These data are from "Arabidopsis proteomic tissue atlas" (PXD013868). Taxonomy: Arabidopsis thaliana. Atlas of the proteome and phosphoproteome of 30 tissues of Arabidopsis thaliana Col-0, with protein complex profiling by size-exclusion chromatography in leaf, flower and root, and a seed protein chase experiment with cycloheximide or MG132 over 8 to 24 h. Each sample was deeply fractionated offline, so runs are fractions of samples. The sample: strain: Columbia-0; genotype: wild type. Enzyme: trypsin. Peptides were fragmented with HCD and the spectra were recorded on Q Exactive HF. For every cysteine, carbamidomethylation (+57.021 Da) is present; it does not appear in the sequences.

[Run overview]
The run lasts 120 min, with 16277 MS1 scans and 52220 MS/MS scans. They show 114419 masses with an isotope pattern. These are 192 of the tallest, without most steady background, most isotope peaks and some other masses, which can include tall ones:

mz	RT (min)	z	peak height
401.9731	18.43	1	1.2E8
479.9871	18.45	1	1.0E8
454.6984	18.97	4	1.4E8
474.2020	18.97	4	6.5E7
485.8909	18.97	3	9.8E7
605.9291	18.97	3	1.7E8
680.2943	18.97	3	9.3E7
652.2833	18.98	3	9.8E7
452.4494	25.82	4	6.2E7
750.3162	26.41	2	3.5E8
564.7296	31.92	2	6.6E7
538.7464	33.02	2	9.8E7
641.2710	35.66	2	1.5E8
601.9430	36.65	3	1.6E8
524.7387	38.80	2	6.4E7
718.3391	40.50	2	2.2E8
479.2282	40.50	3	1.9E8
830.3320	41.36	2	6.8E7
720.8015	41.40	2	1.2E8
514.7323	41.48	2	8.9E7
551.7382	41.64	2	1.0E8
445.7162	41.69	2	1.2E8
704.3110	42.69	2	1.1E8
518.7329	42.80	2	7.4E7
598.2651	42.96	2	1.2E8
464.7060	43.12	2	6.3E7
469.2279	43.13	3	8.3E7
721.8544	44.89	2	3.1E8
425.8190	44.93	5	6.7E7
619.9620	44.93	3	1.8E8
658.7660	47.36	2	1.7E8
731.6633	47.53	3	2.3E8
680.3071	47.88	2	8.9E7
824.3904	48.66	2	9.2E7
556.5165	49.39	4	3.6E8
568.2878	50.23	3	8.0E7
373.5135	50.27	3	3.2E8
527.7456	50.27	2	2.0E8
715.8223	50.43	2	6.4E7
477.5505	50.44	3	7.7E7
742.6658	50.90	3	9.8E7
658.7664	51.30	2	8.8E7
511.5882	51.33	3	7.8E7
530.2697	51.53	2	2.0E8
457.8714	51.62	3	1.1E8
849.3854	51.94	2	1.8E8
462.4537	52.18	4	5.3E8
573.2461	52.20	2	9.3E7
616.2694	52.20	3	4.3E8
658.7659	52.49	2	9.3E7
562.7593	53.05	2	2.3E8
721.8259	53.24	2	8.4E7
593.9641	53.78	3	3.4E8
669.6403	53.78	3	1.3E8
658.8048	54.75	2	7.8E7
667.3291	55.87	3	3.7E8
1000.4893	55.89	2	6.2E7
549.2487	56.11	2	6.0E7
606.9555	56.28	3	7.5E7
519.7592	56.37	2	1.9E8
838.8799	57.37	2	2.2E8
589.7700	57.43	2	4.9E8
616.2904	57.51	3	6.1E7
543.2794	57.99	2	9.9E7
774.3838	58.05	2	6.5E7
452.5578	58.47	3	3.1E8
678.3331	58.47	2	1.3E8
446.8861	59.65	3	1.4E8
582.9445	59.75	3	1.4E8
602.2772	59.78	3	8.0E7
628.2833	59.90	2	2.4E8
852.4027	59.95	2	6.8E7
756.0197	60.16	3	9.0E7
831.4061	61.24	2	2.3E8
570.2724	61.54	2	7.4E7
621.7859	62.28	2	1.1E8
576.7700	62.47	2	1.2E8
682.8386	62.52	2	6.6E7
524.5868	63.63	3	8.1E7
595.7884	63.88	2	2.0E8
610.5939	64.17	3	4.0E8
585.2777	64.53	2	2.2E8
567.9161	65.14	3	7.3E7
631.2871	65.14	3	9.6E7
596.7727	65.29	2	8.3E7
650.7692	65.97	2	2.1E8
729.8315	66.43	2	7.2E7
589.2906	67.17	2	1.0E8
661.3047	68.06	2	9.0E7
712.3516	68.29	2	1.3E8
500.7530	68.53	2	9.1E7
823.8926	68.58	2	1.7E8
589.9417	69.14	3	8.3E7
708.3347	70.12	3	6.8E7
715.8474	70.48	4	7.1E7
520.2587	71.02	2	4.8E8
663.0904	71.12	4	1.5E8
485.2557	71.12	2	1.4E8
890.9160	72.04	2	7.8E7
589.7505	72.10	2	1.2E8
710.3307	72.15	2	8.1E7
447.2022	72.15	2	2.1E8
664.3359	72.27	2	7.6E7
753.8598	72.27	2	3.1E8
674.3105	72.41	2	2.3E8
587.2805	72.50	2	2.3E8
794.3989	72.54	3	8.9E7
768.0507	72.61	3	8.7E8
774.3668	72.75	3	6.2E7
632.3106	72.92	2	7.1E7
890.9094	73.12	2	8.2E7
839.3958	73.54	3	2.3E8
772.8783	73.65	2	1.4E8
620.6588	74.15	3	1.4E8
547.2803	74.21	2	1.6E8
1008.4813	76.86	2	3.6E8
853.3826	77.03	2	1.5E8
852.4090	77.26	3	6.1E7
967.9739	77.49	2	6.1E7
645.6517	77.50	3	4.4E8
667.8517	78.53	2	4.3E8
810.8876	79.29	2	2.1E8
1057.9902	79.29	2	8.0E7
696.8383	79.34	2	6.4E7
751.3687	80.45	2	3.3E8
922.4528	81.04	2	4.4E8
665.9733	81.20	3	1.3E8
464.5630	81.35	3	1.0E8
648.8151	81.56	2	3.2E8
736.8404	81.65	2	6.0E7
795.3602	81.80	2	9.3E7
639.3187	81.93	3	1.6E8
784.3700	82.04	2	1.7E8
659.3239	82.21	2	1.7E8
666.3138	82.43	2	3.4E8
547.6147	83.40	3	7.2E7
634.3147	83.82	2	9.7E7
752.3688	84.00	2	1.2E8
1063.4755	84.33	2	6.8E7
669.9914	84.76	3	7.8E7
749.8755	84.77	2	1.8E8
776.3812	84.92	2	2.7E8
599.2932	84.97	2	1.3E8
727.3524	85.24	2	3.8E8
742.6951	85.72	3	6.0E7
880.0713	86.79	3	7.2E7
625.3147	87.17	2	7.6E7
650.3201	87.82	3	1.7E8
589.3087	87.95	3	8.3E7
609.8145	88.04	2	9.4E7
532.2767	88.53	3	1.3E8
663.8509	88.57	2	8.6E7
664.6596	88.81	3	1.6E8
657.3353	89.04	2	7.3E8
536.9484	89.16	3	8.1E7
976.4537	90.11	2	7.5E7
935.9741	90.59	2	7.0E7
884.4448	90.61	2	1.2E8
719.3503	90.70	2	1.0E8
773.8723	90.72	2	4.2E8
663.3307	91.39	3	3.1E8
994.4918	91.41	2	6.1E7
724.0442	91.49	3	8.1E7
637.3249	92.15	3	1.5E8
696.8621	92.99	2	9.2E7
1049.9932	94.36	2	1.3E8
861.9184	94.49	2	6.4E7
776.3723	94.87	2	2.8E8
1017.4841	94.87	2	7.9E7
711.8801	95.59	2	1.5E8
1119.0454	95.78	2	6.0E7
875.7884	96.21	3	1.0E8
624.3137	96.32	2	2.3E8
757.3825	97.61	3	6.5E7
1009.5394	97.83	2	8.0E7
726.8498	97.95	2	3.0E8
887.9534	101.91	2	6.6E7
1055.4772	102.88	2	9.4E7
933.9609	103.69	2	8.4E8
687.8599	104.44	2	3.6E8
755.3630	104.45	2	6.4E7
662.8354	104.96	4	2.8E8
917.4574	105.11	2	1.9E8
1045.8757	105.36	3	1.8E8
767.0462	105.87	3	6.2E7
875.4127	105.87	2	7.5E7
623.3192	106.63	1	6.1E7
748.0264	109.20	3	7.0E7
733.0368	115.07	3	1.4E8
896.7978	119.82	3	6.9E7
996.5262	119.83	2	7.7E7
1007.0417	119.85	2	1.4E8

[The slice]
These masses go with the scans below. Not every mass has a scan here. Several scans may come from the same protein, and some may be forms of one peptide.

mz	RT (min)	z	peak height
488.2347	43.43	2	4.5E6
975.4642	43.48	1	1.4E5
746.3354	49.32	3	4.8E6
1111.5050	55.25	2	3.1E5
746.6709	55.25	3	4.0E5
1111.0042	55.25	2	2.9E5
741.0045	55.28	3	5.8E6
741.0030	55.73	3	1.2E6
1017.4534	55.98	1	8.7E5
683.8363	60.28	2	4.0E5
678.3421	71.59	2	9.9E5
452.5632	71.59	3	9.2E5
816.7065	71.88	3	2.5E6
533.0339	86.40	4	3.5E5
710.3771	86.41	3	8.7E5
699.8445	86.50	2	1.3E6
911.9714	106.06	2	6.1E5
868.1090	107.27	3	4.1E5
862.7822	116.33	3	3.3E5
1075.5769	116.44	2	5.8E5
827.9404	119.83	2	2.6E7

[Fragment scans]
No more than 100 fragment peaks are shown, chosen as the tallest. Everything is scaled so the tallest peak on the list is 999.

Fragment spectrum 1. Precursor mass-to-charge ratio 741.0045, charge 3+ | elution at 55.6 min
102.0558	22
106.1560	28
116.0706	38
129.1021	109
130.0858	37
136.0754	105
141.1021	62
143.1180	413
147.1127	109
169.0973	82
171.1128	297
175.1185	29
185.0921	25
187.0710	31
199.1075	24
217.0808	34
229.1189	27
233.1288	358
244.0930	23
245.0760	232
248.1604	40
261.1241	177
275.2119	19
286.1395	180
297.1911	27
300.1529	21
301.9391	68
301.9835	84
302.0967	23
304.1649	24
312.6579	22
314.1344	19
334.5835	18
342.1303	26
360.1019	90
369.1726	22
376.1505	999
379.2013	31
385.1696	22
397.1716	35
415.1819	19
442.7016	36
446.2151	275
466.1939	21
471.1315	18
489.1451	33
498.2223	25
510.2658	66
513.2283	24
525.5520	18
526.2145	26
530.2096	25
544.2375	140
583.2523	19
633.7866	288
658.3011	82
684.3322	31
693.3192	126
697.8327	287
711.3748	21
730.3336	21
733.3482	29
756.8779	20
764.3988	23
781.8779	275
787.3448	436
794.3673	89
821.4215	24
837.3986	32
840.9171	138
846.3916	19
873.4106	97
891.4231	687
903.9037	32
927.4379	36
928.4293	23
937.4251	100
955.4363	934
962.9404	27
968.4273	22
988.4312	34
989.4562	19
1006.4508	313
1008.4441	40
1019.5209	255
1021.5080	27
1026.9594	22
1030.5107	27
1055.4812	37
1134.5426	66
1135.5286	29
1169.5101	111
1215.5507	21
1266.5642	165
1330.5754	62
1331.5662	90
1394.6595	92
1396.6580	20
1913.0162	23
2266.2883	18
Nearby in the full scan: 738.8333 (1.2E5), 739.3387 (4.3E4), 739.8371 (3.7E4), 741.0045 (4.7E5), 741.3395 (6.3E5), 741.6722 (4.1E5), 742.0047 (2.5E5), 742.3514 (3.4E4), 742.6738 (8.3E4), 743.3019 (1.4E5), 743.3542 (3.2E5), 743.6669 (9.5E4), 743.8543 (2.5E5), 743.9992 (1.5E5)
Putative peptide: GLDEDEPAPYDPTGQEMTKK [99%]
Protein: hypothetical protein (AT9943_LOCUS18578, A0A7G2FBX3)
Explained peaks:
m/z 102.0558: immonium E
m/z 129.1021: y1-H2O
m/z 130.0858: y1-NH3
m/z 136.0754: immonium Y
m/z 143.1180: a2
m/z 147.1127: y1
m/z 171.1128: b2
m/z 275.2119: y2
m/z 286.1395: b3
m/z 314.1344: int(DPT)
m/z 342.1303: int(DEP)
m/z 360.1019: int(DED)
m/z 376.1505: int(PYD)
m/z 397.1716: b4-H2O
m/z 415.1819: b4
m/z 489.1451: int(DEDE)
m/z 510.2658: y9^2
m/z 513.2283: int(PTGQE)
m/z 530.2096: b5
m/z 544.2375: int(PAPYD)
m/z 697.8327: y12^2
m/z 733.3482: y13^2
m/z 764.3988: y6
m/z 781.8779: y14^2
m/z 821.4215: y7
m/z 837.3986: y15-H2O^2
m/z 846.3916: y15^2
m/z 903.9037: y16^2
m/z 968.4273: y17^2
m/z 1019.5209: y9
m/z 1134.5426: y10
m/z 1394.6595: y12

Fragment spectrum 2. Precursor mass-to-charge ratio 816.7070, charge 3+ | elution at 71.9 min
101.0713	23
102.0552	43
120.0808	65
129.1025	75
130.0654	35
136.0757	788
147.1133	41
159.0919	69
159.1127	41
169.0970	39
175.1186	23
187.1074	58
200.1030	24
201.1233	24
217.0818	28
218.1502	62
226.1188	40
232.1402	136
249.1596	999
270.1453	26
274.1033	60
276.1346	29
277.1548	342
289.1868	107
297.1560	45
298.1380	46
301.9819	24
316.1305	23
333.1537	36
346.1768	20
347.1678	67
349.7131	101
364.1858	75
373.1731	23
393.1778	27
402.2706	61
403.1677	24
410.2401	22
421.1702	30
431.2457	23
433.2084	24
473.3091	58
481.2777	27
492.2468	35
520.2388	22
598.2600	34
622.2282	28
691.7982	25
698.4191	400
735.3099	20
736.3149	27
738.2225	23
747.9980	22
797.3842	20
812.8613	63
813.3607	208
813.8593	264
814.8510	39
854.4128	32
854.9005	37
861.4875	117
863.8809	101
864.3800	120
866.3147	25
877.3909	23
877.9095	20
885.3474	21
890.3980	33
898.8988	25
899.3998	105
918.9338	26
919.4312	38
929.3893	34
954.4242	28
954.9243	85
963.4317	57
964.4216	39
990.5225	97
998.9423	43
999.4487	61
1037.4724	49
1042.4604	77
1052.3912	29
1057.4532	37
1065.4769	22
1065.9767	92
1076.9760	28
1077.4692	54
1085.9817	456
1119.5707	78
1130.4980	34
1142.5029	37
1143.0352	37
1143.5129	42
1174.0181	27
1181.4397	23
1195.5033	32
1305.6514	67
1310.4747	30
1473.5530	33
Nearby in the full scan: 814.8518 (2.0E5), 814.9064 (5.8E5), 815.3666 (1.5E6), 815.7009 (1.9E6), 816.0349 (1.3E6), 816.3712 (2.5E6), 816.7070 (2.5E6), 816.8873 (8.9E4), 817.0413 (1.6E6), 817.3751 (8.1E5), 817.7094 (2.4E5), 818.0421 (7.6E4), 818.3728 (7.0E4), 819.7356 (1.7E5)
Putative peptide: YLSSCENCKWEEYPQALAAK with an M+1 precursor [99%]
Protein: Glyoxal oxidase-related protein (At5g19580, F4K172)
Explained peaks:
m/z 101.0713: immonium Q
m/z 102.0552: immonium E
m/z 129.1025: y1-H2O
m/z 136.0757: immonium Y
m/z 147.1133: y1
m/z 159.0919: immonium W
m/z 200.1030: int(QA)
m/z 201.1233: y2-NH3
m/z 218.1502: y2
m/z 226.1188: int(PQ)
m/z 249.1596: a2
m/z 277.1548: b2
m/z 289.1868: y3
m/z 297.1560: int(PQA)
m/z 316.1305: int(WE)
m/z 346.1768: b3-H2O
m/z 349.7131: y7^2
m/z 364.1858: b3
m/z 402.2706: y4
m/z 410.2401: int(PQAL)
m/z 431.2457: y8^2
m/z 433.2084: b4-H2O
m/z 473.3091: y5
m/z 481.2777: int(PQALA)
m/z 698.4191: y7
m/z 797.3842: y13^2
m/z 854.4128: y14^2
m/z 861.4875: y8
m/z 918.9338: y15^2
m/z 919.4312: y15^2+i
m/z 990.5225: y9
m/z 998.9423: y16^2
m/z 999.4487: y16^2+i
m/z 1042.4604: y17^2
m/z 1076.9760: y18-H2O^2
m/z 1077.4692: y18-NH3^2
m/z 1085.9817: y18^2
m/z 1119.5707: y10
m/z 1305.6514: y11

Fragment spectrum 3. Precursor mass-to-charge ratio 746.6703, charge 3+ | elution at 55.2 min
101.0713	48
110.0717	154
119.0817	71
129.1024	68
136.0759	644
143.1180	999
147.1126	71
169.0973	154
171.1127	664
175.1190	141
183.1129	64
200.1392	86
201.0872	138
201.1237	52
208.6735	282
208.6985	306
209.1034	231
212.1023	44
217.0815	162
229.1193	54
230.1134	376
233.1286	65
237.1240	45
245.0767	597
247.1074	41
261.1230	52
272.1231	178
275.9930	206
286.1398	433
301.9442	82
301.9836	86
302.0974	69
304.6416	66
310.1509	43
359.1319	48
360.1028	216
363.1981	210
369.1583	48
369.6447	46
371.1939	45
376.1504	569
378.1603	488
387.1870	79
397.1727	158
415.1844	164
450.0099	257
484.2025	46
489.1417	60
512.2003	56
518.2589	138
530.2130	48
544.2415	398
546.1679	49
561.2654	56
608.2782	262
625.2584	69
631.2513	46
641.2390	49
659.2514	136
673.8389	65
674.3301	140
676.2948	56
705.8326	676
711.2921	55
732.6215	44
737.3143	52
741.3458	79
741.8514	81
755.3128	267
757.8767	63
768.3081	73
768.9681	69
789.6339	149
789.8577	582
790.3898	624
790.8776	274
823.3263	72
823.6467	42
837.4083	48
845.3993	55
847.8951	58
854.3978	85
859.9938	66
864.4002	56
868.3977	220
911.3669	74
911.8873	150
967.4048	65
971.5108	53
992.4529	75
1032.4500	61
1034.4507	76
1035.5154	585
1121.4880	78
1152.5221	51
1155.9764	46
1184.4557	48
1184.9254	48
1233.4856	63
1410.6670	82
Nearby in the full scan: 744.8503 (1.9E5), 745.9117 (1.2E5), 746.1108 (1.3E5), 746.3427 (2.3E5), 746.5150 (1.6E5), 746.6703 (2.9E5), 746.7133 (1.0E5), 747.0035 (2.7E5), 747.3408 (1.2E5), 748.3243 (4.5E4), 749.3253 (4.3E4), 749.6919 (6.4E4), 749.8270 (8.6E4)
Putative peptide: GLDEDEPAPYDPTGQEM[Oxidation]TKK with an M+1 precursor [99%]
Protein: hypothetical protein (AT9943_LOCUS18578, A0A7G2FBX3)
Explained peaks:
m/z 101.0713: immonium Q
m/z 129.1024: y1-H2O
m/z 136.0759: immonium Y
m/z 143.1180: a2
m/z 147.1126: y1
m/z 171.1127: b2
m/z 286.1398: b3
m/z 360.1028: int(DED)
m/z 376.1504: int(PYD)
m/z 387.1870: a4
m/z 397.1727: b4-H2O
m/z 415.1844: b4
m/z 512.2003: b5-H2O
m/z 518.2589: y9^2
m/z 530.2130: b5
m/z 544.2415: int(PAPYD)
m/z 641.2390: b6-H2O
m/z 659.2514: b6
m/z 705.8326: y12^2
m/z 741.3458: y13^2
m/z 741.8514: y13^2+i
m/z 837.4083: y7
m/z 845.3993: y15-H2O^2
m/z 854.3978: y15^2
m/z 971.5108: y9-CH4SO
m/z 1035.5154: y9
m/z 1410.6670: y12

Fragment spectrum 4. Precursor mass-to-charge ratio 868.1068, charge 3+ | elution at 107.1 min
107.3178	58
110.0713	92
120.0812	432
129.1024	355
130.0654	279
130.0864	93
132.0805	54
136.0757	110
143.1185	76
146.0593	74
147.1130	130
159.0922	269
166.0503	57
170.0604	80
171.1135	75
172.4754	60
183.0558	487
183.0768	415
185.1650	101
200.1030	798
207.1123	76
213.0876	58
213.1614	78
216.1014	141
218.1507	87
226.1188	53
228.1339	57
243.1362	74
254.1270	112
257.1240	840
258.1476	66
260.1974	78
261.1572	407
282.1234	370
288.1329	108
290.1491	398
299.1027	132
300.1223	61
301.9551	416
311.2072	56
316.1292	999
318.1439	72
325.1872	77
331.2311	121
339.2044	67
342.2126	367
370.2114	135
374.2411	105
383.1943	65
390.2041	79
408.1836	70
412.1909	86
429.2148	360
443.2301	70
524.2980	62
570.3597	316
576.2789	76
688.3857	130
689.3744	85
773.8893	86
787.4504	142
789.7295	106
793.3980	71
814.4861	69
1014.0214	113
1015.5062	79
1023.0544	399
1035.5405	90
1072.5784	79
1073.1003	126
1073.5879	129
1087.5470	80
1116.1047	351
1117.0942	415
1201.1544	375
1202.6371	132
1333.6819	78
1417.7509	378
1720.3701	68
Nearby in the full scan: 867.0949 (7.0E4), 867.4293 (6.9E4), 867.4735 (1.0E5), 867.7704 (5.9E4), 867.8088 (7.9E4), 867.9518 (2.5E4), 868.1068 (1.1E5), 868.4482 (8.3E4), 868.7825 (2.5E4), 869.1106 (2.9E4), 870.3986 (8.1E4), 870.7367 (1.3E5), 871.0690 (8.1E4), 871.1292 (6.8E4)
Putative peptide: WELFLEN[Deamidated]SGVSGM[Oxidation]HAILMPVINK [85%]; else other [15%]
Protein: Glyoxal oxidase-related protein (At5g19580, F4K172)
Explained peaks:
m/z 110.0713: immonium H
m/z 120.0812: immonium F
m/z 129.1024: y1-H2O
m/z 130.0864: y1-NH3
m/z 147.1130: y1
m/z 159.0922: immonium W
m/z 261.1572: y2
m/z 288.1329: a2
m/z 316.1292: b2
m/z 374.2411: y3
m/z 390.2041: int(ELF)
m/z 429.2148: b3
m/z 570.3597: y5
m/z 576.2789: b4
m/z 689.3744: b5
m/z 814.4861: y7
m/z 1014.0214: y19^2
m/z 1087.5470: y20^2

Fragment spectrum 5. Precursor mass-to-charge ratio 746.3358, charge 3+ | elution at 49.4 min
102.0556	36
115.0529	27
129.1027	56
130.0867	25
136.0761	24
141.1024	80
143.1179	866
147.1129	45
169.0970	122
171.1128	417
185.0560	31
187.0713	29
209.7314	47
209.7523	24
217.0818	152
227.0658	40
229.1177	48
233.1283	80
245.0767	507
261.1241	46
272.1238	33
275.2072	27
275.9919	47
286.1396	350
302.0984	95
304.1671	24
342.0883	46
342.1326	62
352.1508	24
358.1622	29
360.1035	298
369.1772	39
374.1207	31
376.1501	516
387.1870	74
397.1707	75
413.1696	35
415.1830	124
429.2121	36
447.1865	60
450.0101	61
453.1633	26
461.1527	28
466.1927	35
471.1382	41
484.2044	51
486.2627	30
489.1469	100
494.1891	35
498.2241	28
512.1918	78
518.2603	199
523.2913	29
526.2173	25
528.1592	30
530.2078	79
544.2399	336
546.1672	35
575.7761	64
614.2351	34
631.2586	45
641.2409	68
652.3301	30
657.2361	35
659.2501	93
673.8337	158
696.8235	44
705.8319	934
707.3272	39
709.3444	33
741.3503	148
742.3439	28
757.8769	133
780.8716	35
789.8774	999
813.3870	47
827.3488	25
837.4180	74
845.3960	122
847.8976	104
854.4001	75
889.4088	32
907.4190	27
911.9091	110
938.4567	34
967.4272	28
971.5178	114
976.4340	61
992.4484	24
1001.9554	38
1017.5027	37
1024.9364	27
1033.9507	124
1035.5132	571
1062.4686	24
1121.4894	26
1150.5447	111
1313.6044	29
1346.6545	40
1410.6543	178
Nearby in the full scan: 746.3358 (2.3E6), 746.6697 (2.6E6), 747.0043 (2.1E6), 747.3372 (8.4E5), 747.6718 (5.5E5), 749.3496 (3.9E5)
Relative to scan 1, the neutral mass is about 15.99 Da heavier. Recurring here: scan 1's b2, b3, b4, b5, y1 and y2. Shifted by that mass, divided by the ion's charge: scan 1's y7 to 837.4180, y9 to 1035.5132, y9^2 to 518.2603, y10 to 1150.5447, y12 to 1410.6543.
Putative peptide: GLDEDEPAPYDPTGQEM[Oxidation]TKK [99%]
Protein: hypothetical protein (AT9943_LOCUS18578, A0A7G2FBX3)
Explained peaks:
m/z 102.0556: immonium E
m/z 129.1027: y1-H2O
m/z 130.0867: y1-NH3
m/z 136.0761: immonium Y
m/z 141.1024: int(PA-CO)
m/z 143.1179: a2
m/z 147.1129: y1
m/z 169.0970: int(PA)
m/z 171.1128: b2
m/z 217.0818: int(DE-CO)
m/z 227.0658: int(DE-H2O)
m/z 229.1177: int(LD)
m/z 233.1283: int(PY-CO)
m/z 245.0767: int(DE)
m/z 261.1241: int(PY)
m/z 275.2072: y2
m/z 286.1396: b3
m/z 358.1622: int(LDE)
m/z 360.1035: int(DED)
m/z 374.1207: int(EDE)
m/z 376.1501: int(PYD)
m/z 387.1870: a4
m/z 397.1707: b4-H2O
m/z 413.1696: int(DEPA)
m/z 415.1830: b4
m/z 429.2121: int(PAPY)
m/z 447.1865: int(APYD)
m/z 486.2627: y9-CH4SO^2
m/z 489.1469: int(DEDE)
m/z 518.2603: y9^2
m/z 523.2913: y4
m/z 530.2078: b5
m/z 544.2399: int(PAPYD)
m/z 575.7761: y10^2
m/z 631.2586: a6
m/z 641.2409: b6-H2O
m/z 652.3301: y5
m/z 659.2501: b6
m/z 673.8337: y12-CH4SO^2
m/z 696.8235: y12-H2O^2
m/z 705.8319: y12^2
m/z 741.3503: y13^2
m/z 757.8769: y14-CH4SO^2
m/z 780.8716: y14-H2O^2
m/z 789.8774: y14^2
m/z 827.3488: b8
m/z 837.4180: y7
m/z 845.3960: y15-H2O^2
m/z 854.4001: y15^2
m/z 911.9091: y16^2
m/z 938.4567: y8
m/z 967.4272: y17-H2O^2
m/z 971.5178: y9-CH4SO
m/z 976.4340: y17^2
m/z 1017.5027: y9-H2O
m/z 1024.9364: y18-H2O^2
m/z 1033.9507: y18^2
m/z 1035.5132: y9
m/z 1150.5447: y10
m/z 1313.6044: y11
m/z 1346.6545: y12-CH4SO
m/z 1410.6543: y12

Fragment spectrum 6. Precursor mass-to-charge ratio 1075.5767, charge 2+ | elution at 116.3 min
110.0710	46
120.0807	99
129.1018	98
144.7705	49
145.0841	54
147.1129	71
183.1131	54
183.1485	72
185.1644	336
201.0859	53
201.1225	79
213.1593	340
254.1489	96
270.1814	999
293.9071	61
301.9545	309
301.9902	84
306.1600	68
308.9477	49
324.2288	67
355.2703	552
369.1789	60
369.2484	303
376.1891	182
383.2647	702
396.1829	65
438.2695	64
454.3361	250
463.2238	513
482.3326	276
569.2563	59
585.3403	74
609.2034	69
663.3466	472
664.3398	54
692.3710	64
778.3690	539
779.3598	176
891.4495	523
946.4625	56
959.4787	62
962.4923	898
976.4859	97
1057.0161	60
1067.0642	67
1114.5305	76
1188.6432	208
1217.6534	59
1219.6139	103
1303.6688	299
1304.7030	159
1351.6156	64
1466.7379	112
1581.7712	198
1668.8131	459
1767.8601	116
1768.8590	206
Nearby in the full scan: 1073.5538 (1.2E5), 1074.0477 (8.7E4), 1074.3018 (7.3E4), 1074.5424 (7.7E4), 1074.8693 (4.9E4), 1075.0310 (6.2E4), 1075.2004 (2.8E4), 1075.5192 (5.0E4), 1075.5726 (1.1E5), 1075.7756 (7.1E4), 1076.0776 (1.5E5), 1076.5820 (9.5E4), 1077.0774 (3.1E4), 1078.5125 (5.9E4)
Putative peptide: LVGLVSDYDLLALDSISGSGR [99%]
Protein: CBS domain-containing protein CBSX1, chloroplastic (CBSX1, O23193)
Explained peaks:
m/z 183.1131: int(SI-H2O)
m/z 185.1644: a2
m/z 201.1225: int(SI)
m/z 213.1593: b2
m/z 270.1814: b3
m/z 355.2703: a4
m/z 369.2484: int(VGLV)
m/z 376.1891: y4
m/z 383.2647: b4
m/z 454.3361: a5
m/z 463.2238: y5
m/z 482.3326: b5
m/z 663.3466: y7
m/z 778.3690: y8
m/z 891.4495: y9
m/z 962.4923: b9
m/z 1067.0642: p-NH3^2
m/z 1188.6432: b11
m/z 1303.6688: y13
m/z 1466.7379: y14
m/z 1581.7712: y15
m/z 1668.8131: y16
m/z 1767.8601: y17
m/z 1768.8590: y17+i

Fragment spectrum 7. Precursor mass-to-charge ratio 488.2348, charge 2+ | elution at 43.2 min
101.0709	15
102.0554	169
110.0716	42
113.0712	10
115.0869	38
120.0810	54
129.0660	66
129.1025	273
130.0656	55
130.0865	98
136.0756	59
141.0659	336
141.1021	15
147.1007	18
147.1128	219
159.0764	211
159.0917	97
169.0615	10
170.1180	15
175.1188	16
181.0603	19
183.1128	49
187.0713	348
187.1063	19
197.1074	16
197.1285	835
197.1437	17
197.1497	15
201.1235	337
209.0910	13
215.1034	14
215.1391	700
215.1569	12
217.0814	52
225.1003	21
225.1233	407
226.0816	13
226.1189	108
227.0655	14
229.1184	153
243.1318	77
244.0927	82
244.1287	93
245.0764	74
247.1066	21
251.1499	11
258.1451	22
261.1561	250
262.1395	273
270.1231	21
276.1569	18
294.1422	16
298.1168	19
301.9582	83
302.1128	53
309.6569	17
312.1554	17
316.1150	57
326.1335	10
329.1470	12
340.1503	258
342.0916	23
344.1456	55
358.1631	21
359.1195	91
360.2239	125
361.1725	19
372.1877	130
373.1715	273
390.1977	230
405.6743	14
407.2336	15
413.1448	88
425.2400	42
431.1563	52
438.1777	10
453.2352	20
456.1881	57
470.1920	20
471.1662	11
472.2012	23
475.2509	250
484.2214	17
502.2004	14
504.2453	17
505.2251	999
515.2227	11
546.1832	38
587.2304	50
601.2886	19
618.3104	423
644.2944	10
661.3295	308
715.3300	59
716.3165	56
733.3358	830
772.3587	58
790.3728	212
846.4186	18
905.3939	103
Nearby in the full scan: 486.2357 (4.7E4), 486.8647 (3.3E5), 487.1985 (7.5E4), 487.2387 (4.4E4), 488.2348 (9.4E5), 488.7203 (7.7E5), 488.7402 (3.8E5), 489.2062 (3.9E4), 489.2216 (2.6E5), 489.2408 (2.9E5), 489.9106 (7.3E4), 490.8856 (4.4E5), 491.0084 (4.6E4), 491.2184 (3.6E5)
Putative peptide: ELDLDQDK [99%]
Protein: Uncharacterized protein (At2g28120, A0A178VZ10)
Explained peaks:
m/z 101.0709: immonium Q
m/z 102.0554: a1
m/z 129.1025: y1-H2O
m/z 130.0865: y1-NH3
m/z 147.1128: y1
m/z 201.1235: int(LD-CO)
m/z 215.1391: a2
m/z 225.1233: b2-H2O
m/z 229.1184: int(LD)
m/z 243.1318: b2
m/z 244.0927: int(DQ)
m/z 244.1287: y2-H2O
m/z 262.1395: y2
m/z 309.6569: y5^2
m/z 340.1503: b3-H2O
m/z 344.1456: int(DLD)
m/z 358.1631: b3
m/z 359.1195: int(DQD)
m/z 372.1877: y3-H2O
m/z 373.1715: y3-NH3
m/z 390.1977: y3
m/z 453.2352: b4-H2O
m/z 472.2012: int(DLDQ)
m/z 505.2251: y4
m/z 601.2886: y5-NH3
m/z 618.3104: y5
m/z 715.3300: y6-H2O
m/z 733.3358: y6
m/z 846.4186: y7

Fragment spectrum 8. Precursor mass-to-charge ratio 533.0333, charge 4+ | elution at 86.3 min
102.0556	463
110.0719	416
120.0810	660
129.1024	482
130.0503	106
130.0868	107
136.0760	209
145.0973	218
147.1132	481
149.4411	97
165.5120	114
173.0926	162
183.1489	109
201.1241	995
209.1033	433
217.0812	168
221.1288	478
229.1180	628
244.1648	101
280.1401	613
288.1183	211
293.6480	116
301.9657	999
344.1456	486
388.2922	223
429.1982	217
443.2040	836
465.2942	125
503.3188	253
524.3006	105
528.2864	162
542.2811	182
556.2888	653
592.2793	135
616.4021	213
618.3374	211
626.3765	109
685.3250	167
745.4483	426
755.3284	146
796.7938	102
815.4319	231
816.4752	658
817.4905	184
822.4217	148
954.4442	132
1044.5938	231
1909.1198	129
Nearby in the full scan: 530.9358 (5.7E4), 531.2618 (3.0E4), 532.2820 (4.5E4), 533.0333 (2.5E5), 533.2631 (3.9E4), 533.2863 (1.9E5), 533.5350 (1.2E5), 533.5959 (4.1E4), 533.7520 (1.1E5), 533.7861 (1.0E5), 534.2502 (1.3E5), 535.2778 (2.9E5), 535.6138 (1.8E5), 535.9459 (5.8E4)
Putative peptide: AHAYLETADLDLAELDIKK [99%]
Protein: peptidylprolyl isomerase (AT9943_LOCUS21644, A0A7G2FII8)
Explained peaks:
m/z 102.0556: immonium E
m/z 110.0719: immonium H
m/z 129.1024: y1-H2O
m/z 130.0868: y1-NH3
m/z 136.0760: immonium Y
m/z 145.0973: int(TA-CO)
m/z 147.1132: y1
m/z 173.0926: int(TA)
m/z 201.1241: int(DL-CO)
m/z 209.1033: b2
m/z 229.1180: int(DL)
m/z 280.1401: b3
m/z 288.1183: int(TAD)
m/z 344.1456: int(DLD)
m/z 388.2922: y3
m/z 429.1982: int(DLAE)
m/z 443.2040: b4
m/z 503.3188: y4
m/z 556.2888: b5
m/z 616.4021: y5
m/z 685.3250: b6
m/z 745.4483: y6
m/z 816.4752: y7
m/z 1044.5938: y9

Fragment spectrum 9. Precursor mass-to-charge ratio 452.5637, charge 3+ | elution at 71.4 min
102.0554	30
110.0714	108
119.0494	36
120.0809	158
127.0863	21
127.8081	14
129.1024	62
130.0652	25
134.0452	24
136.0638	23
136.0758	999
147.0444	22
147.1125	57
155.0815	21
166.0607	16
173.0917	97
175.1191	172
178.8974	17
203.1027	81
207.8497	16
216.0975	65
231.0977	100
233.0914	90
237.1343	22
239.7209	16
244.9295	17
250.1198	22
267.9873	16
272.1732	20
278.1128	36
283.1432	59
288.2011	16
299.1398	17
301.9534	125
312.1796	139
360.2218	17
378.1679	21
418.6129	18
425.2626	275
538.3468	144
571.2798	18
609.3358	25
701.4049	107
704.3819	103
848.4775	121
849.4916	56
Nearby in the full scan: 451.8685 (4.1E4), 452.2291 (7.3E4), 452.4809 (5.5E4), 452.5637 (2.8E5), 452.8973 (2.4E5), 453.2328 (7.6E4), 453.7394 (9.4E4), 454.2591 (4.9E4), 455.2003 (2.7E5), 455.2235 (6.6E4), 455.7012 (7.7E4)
Putative peptide: YNTEFYILHR [99%]
Protein: Aspartate--tRNA ligase 2, cytoplasmic (IBI1, Q9M084)
Explained peaks:
m/z 102.0554: immonium E
m/z 110.0714: immonium H
m/z 120.0809: immonium F
m/z 136.0758: immonium Y
m/z 175.1191: y1
m/z 203.1027: int(TE-CO)
m/z 216.0975: int(NT)
m/z 231.0977: int(TE)
m/z 250.1198: a2
m/z 278.1128: b2
m/z 312.1796: y2
m/z 378.1679: int(TEF)
m/z 425.2626: y3
m/z 538.3468: y4
m/z 701.4049: y5
m/z 848.4775: y6

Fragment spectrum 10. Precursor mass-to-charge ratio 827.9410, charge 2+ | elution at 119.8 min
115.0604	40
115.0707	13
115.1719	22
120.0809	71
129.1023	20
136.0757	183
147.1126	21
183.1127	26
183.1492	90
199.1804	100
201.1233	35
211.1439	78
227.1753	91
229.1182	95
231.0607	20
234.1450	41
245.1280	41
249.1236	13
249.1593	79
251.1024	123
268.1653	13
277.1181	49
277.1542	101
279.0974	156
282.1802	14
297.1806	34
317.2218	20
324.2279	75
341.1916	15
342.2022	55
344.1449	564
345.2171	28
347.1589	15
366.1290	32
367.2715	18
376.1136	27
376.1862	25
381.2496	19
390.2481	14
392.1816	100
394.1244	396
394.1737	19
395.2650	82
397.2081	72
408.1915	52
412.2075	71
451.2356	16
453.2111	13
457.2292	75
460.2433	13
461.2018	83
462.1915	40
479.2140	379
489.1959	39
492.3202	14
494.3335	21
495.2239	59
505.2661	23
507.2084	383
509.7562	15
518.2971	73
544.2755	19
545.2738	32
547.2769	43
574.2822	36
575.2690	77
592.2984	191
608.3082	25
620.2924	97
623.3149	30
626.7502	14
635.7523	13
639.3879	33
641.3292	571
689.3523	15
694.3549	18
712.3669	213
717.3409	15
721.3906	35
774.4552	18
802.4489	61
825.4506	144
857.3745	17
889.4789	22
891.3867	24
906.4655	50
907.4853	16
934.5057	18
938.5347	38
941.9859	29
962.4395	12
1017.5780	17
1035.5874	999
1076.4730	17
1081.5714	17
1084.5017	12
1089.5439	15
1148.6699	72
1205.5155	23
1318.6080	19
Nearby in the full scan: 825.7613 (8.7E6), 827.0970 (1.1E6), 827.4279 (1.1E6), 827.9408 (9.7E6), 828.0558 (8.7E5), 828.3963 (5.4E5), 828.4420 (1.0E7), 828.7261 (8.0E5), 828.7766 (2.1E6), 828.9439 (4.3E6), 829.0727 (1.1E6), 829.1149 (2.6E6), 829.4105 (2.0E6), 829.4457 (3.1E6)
Putative peptide: LDDYLPILAPFYSK [99%]
Protein: CYP77A6 (AXX17_At3g10390, A0A384LHU4)
Explained peaks:
m/z 120.0809: immonium F
m/z 129.1023: y1-H2O
m/z 136.0757: immonium Y
m/z 147.1126: y1
m/z 183.1492: int(LP-CO)
m/z 199.1804: int(IL-CO)
m/z 201.1233: a2
m/z 211.1439: int(LP)
m/z 227.1753: int(IL)
m/z 229.1182: b2
m/z 231.0607: int(DD)
m/z 234.1450: y2
m/z 245.1280: int(PF)
m/z 249.1593: int(YL-CO)
m/z 251.1024: int(YS)
m/z 277.1542: int(YL)
m/z 279.0974: int(DY)
m/z 282.1802: int(LAP)
m/z 324.2279: int(LPI)
m/z 344.1449: b3
m/z 392.1816: int(DYL)
m/z 394.1244: int(DDY)
m/z 395.2650: int(PILA)
m/z 397.2081: y3
m/z 408.1915: int(PFY)
m/z 479.2140: a4
m/z 489.1959: b4-H2O
m/z 492.3202: int(PILAP)
m/z 495.2239: int(PFYS)
m/z 507.2084: b4
m/z 518.2971: y9^2
m/z 544.2755: y4
m/z 592.2984: a5
m/z 620.2924: b5
m/z 623.3149: y5-H2O
m/z 639.3879: int(PILAPF)
m/z 641.3292: y5
m/z 689.3523: a6
m/z 694.3549: y6-H2O
m/z 712.3669: y6
m/z 717.3409: b6
m/z 825.4506: y7
m/z 938.5347: y8
m/z 1017.5780: y9-H2O
m/z 1035.5874: y9
m/z 1148.6699: y10

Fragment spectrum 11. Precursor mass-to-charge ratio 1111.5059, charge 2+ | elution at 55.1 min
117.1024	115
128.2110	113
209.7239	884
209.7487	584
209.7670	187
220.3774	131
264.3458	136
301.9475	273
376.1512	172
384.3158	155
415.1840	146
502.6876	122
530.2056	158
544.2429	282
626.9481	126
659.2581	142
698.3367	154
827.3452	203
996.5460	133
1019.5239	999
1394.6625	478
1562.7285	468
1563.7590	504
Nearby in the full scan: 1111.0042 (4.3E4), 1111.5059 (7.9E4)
Putative peptide: GLDEDEPAPYDPTGQEMTKK with an M+1 precursor [90%]
Protein: hypothetical protein (AT9943_LOCUS18578, A0A7G2FBX3)
Explained peaks:
m/z 376.1512: int(PYD)
m/z 415.1840: b4
m/z 530.2056: b5
m/z 544.2429: int(PAPYD)
m/z 659.2581: b6
m/z 827.3452: b8
m/z 1019.5239: y9
m/z 1394.6625: y12
m/z 1562.7285: y14

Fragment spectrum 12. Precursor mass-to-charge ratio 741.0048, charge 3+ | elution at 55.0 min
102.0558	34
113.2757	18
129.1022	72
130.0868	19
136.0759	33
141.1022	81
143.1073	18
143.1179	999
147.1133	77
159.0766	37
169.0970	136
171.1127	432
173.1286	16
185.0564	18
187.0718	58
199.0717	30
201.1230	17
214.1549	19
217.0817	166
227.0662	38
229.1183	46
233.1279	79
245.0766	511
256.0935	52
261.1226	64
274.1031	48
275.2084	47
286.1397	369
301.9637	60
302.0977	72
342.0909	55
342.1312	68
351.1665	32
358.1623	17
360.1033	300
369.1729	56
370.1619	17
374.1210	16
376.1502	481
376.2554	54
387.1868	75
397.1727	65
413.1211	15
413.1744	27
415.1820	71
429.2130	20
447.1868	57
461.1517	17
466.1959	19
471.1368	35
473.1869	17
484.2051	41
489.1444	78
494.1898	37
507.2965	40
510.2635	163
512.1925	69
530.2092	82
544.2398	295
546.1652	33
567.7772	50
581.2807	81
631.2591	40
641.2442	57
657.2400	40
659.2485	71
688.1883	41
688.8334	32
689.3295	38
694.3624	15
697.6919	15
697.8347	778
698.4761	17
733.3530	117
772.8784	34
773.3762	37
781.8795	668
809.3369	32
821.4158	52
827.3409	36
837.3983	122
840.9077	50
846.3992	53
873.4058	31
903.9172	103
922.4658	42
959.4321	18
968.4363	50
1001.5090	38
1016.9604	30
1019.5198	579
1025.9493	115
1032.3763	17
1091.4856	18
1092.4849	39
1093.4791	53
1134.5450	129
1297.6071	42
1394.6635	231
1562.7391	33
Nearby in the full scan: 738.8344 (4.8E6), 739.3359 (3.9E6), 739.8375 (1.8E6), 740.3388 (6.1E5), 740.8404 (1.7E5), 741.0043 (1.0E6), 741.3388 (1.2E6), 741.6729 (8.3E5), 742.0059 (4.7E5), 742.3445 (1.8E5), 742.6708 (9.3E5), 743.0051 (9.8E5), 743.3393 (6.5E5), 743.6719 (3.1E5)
The same precursor as scan 1. The peaks in common include that scan's y10, y12, y12^2, y13^2, y14^2, y15^2, y16^2 and y17^2.
Putative peptide: GLDEDEPAPYDPTGQEMTKK [99%]
Protein: hypothetical protein (AT9943_LOCUS18578, A0A7G2FBX3)
Explained peaks:
m/z 102.0558: immonium E
m/z 129.1022: y1-H2O
m/z 130.0868: y1-NH3
m/z 136.0759: immonium Y
m/z 141.1022: int(PA-CO)
m/z 143.1179: a2
m/z 147.1133: y1
m/z 159.0766: int(TG)
m/z 169.0970: int(PA)
m/z 171.1127: b2
m/z 201.1230: int(LD-CO)
m/z 217.0817: int(DE-CO)
m/z 227.0662: int(DE-H2O)
m/z 229.1183: int(LD)
m/z 233.1279: int(PY-CO)
m/z 245.0766: int(DE)
m/z 261.1226: int(PY)
m/z 275.2084: y2
m/z 286.1397: b3
m/z 342.0909: int(DED-H2O)
m/z 342.1312: int(DEP)
m/z 358.1623: int(LDE)
m/z 360.1033: int(DED)
m/z 374.1210: int(EDE)
m/z 376.1502: int(PYD)
m/z 376.2554: y3
m/z 387.1868: a4
m/z 397.1727: b4-H2O
m/z 415.1820: b4
m/z 429.2130: int(PAPY)
m/z 447.1868: int(APYD)
m/z 473.1869: int(LDED)
m/z 489.1444: int(DEDE)
m/z 507.2965: y4
m/z 510.2635: y9^2
m/z 530.2092: b5
m/z 544.2398: int(PAPYD)
m/z 567.7772: y10^2
m/z 631.2591: a6
m/z 641.2442: b6-H2O
m/z 659.2485: b6
m/z 688.8334: y12-H2O^2
m/z 689.3295: y12-H2O^2+i
m/z 697.8347: y12^2
m/z 733.3530: y13^2
m/z 772.8784: y14-H2O^2
m/z 773.3762: y14-H2O^2+i
m/z 781.8795: y14^2
m/z 809.3369: b8-H2O
m/z 821.4158: y7
m/z 827.3409: b8
m/z 837.3983: y15-H2O^2
m/z 846.3992: y15^2
m/z 903.9172: y16^2
m/z 922.4658: y8
m/z 959.4321: y17-H2O^2
m/z 968.4363: y17^2
m/z 1001.5090: y9-H2O
m/z 1019.5198: y9
m/z 1025.9493: y18^2
m/z 1134.5450: y10
m/z 1297.6071: y11
m/z 1394.6635: y12
m/z 1562.7391: y14

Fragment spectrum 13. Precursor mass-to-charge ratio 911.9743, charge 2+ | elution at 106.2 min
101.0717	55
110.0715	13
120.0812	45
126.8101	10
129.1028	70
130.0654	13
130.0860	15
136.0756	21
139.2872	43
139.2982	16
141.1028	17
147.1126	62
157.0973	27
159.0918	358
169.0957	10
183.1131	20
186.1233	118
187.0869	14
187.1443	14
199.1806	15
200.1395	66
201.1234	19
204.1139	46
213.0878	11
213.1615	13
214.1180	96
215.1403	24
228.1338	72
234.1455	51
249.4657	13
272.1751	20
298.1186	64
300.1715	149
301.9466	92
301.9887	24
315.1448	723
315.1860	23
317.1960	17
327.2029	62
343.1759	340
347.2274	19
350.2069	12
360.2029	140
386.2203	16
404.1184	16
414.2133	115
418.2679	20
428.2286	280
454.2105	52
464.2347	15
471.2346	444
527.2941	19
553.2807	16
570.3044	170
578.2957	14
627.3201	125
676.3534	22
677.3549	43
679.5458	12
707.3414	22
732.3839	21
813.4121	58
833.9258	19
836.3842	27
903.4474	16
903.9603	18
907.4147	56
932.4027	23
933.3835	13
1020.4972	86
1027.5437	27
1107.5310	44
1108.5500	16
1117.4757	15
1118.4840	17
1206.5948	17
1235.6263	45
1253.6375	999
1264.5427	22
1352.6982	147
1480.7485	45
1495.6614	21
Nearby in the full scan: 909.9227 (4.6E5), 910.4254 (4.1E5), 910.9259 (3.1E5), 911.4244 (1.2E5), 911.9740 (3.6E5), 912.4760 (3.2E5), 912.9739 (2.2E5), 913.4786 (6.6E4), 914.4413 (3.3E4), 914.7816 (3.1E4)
Putative peptide: [Carbamyl]-LWQVPETLHEEALSK [90%]
Protein: NAD(P)H dehydrogenase (quinone) FQR1 (FQR1, Q9LSQ5)
Explained peaks:
m/z 101.0717: immonium Q
m/z 110.0715: immonium H
m/z 129.1028: a1
m/z 130.0860: y1-NH3
m/z 147.1126: y1
m/z 157.0973: b1
m/z 159.0918: immonium W
m/z 183.1131: int(LS-H2O)
m/z 187.1443: int(TL-CO)
m/z 200.1395: int(QV-CO)
m/z 201.1234: int(LS)
m/z 215.1403: int(TL)
m/z 228.1338: int(QV)
m/z 234.1455: y2
m/z 315.1448: int(WQ)
m/z 315.1860: a2
m/z 343.1759: b2
m/z 347.2274: y3
m/z 414.2133: int(WQV)
m/z 418.2679: y4
m/z 454.2105: b3-NH3
m/z 471.2346: b3
m/z 553.2807: b4-NH3
m/z 570.3044: b4
m/z 578.2957: int(PETLH)
m/z 627.3201: y11^2
m/z 676.3534: y6
m/z 813.4121: y7
m/z 833.9258: y14^2
m/z 903.4474: p-NH3^2
m/z 1027.5437: y9
m/z 1235.6263: y11-H2O
m/z 1253.6375: y11
m/z 1352.6982: y12
m/z 1480.7485: y13

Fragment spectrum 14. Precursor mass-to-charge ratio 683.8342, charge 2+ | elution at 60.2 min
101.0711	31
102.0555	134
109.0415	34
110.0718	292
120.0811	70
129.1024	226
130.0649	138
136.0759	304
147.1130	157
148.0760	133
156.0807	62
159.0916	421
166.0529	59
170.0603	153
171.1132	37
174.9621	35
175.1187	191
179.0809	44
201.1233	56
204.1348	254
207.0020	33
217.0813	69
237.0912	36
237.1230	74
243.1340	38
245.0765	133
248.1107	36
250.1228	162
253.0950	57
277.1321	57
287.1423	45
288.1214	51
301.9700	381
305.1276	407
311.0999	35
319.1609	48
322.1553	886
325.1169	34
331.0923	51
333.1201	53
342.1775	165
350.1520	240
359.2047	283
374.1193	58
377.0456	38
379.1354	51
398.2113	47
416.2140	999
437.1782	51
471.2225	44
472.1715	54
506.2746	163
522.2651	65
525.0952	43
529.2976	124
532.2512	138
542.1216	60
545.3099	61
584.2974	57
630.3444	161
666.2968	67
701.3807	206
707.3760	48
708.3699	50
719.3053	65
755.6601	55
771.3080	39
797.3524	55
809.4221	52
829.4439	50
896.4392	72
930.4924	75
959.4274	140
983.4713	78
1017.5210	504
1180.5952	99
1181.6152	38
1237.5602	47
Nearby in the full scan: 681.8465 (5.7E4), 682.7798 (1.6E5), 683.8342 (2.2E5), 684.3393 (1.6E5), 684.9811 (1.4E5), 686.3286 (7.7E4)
Putative peptide: WYSTQATLPDGK [99%]
Protein: Glyoxal oxidase-related protein (At5g19580, F4K172)
Explained peaks:
m/z 101.0711: immonium Q
m/z 129.1024: y1-H2O
m/z 136.0759: immonium Y
m/z 147.1130: y1
m/z 159.0916: immonium W
m/z 204.1348: y2
m/z 319.1609: y3
m/z 322.1553: a2
m/z 350.1520: b2
m/z 416.2140: y4
m/z 437.1782: b3
m/z 529.2976: y5
m/z 630.3444: y6
m/z 666.2968: b5
m/z 701.3807: y7
m/z 719.3053: b6-H2O
m/z 829.4439: y8
m/z 930.4924: y9
m/z 1017.5210: y10
m/z 1180.5952: y11

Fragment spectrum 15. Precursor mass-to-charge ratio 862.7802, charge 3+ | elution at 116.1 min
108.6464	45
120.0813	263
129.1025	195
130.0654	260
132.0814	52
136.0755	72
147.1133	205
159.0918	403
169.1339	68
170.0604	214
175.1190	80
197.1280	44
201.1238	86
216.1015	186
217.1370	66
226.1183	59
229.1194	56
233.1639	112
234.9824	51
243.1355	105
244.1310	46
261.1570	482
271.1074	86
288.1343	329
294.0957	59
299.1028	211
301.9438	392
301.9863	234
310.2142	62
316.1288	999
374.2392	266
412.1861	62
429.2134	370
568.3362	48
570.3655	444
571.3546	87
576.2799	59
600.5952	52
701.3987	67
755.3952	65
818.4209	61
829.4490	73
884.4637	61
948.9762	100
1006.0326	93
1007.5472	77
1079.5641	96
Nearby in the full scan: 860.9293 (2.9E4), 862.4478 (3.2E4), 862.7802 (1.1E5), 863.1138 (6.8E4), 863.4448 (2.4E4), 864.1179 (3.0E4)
Putative peptide: WELFLENSGVSGMHAILMPVINK with an M+1 precursor [95%]
Protein: Glyoxal oxidase-related protein (At5g19580, F4K172)
Explained peaks:
m/z 120.0813: immonium F
m/z 129.1025: y1-H2O
m/z 147.1133: y1
m/z 159.0918: immonium W
m/z 169.1339: int(PV-CO)
m/z 197.1280: int(PV)
m/z 243.1355: int(EL)
m/z 244.1310: y2-NH3
m/z 261.1570: y2
m/z 288.1343: a2
m/z 310.2142: int(PVI)
m/z 316.1288: b2
m/z 374.2392: y3
m/z 429.2134: b3
m/z 568.3362: y10^2
m/z 570.3655: y5
m/z 576.2799: b4
m/z 701.3987: y6
m/z 818.4209: b6
m/z 884.4637: y17^2
m/z 948.9762: y18^2

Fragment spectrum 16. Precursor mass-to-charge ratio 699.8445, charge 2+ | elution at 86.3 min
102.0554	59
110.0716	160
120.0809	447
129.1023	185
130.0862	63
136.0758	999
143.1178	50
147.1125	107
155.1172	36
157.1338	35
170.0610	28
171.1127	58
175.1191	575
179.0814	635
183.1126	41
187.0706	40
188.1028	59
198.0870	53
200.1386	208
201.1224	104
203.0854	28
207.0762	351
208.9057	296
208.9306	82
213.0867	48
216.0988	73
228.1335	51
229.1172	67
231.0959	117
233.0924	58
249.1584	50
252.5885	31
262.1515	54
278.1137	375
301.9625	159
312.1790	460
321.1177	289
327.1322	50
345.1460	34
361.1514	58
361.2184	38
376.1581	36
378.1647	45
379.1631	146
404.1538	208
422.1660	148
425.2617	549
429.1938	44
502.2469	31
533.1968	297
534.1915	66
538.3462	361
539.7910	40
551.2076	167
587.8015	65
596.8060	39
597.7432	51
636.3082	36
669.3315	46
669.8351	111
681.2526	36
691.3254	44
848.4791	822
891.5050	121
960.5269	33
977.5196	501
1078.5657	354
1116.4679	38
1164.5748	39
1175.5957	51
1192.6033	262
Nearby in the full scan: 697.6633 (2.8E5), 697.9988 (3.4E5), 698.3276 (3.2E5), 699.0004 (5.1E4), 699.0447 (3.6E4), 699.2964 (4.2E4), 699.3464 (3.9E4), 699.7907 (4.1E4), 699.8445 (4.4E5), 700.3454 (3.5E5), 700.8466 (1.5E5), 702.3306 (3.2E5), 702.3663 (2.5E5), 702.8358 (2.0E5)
Against scan 9, this peptide measures about 43.01 Da heavier. Shared peaks include that scan's y1, y2, y3, y4 and y6. Moved by the same mass: that scan's b2 to 321.1177.
Putative peptide: [Carbamyl]-YNTEFYILHR [90%]
Protein: Aspartate--tRNA ligase 2, cytoplasmic (IBI1, Q9M084)
Explained peaks:
m/z 102.0554: immonium E
m/z 110.0716: immonium H
m/z 120.0809: immonium F
m/z 136.0758: immonium Y
m/z 175.1191: y1
m/z 179.0814: a1
m/z 188.1028: int(NT-CO)
m/z 198.0870: int(NT-H2O)
m/z 207.0762: b1
m/z 213.0867: int(TE-H2O)
m/z 216.0988: int(NT)
m/z 231.0959: int(TE)
m/z 312.1790: y2
m/z 321.1177: b2
m/z 378.1647: int(TEF)
m/z 404.1538: b3-H2O
m/z 422.1660: b3
m/z 425.2617: y3
m/z 533.1968: b4-H2O
m/z 538.3462: y4
m/z 539.7910: y8^2
m/z 551.2076: b4
m/z 587.8015: y9-H2O^2
m/z 596.8060: y9^2
m/z 681.2526: b5-NH3
m/z 691.3254: p-NH3^2
m/z 848.4791: y6
m/z 977.5196: y7
m/z 1078.5657: y8
m/z 1175.5957: y9-NH3
m/z 1192.6033: y9

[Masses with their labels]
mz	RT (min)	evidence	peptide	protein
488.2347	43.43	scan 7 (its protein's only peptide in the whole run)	ELDLDQDK	Uncharacterized protein (A0A178VZ10) (rests on one peptide)
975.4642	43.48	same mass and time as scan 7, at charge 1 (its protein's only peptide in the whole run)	ELDLDQDK	Uncharacterized protein (A0A178VZ10) (rests on one peptide)
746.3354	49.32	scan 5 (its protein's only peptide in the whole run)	GLDEDEPAPYDPTGQEM[Oxidation]TKK	hypothetical protein (A0A7G2FBX3) (rests on one peptide)
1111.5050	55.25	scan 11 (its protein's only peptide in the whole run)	GLDEDEPAPYDPTGQEMTKK with an M+1 precursor	hypothetical protein (A0A7G2FBX3) (rests on one peptide)
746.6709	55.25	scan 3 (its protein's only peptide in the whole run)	GLDEDEPAPYDPTGQEM[Oxidation]TKK with an M+1 precursor	hypothetical protein (A0A7G2FBX3) (rests on one peptide)
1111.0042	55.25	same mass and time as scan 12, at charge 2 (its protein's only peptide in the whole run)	GLDEDEPAPYDPTGQEMTKK	hypothetical protein (A0A7G2FBX3) (rests on one peptide)
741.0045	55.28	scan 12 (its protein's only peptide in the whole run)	GLDEDEPAPYDPTGQEMTKK	hypothetical protein (A0A7G2FBX3) (rests on one peptide)
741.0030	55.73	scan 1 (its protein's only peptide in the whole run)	GLDEDEPAPYDPTGQEMTKK	hypothetical protein (A0A7G2FBX3) (rests on one peptide)
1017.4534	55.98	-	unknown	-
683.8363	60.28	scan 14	WYSTQATLPDGK	Glyoxal oxidase-related protein (F4K172)
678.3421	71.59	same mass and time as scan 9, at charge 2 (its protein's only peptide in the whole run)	YNTEFYILHR	IBI1 (rests on one peptide)
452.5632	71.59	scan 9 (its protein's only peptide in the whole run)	YNTEFYILHR	IBI1 (rests on one peptide)
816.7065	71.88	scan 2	YLSSCENCKWEEYPQALAAK with an M+1 precursor	Glyoxal oxidase-related protein (F4K172)
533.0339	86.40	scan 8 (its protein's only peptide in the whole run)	AHAYLETADLDLAELDIKK	peptidylprolyl isomerase (A0A7G2FII8) (rests on one peptide)
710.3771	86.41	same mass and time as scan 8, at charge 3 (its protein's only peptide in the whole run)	AHAYLETADLDLAELDIKK	peptidylprolyl isomerase (A0A7G2FII8) (rests on one peptide)
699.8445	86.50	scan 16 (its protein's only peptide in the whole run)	[Carbamyl]-YNTEFYILHR	IBI1 (rests on one peptide)
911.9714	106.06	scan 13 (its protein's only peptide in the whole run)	[Carbamyl]-LWQVPETLHEEALSK	FQR1 (rests on one peptide)
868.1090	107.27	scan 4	WELFLEN[Deamidated]SGVSGM[Oxidation]HAILMPVINK	Glyoxal oxidase-related protein (F4K172)
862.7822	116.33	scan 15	WELFLENSGVSGMHAILMPVINK with an M+1 precursor	Glyoxal oxidase-related protein (F4K172)
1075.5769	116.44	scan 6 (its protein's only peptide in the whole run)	LVGLVSDYDLLALDSISGSGR	CBSX1 (rests on one peptide)
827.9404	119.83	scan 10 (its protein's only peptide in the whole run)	LDDYLPILAPFYSK	CYP77A6 (A0A384LHU4) (rests on one peptide)

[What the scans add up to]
- Scans 2, 4, 14 and 15: 3 peptides of Glyoxal oxidase-related protein (At5g19580, F4K172). These scans cover residues 79-101, 186-205 and 207-218 of its 594 residues.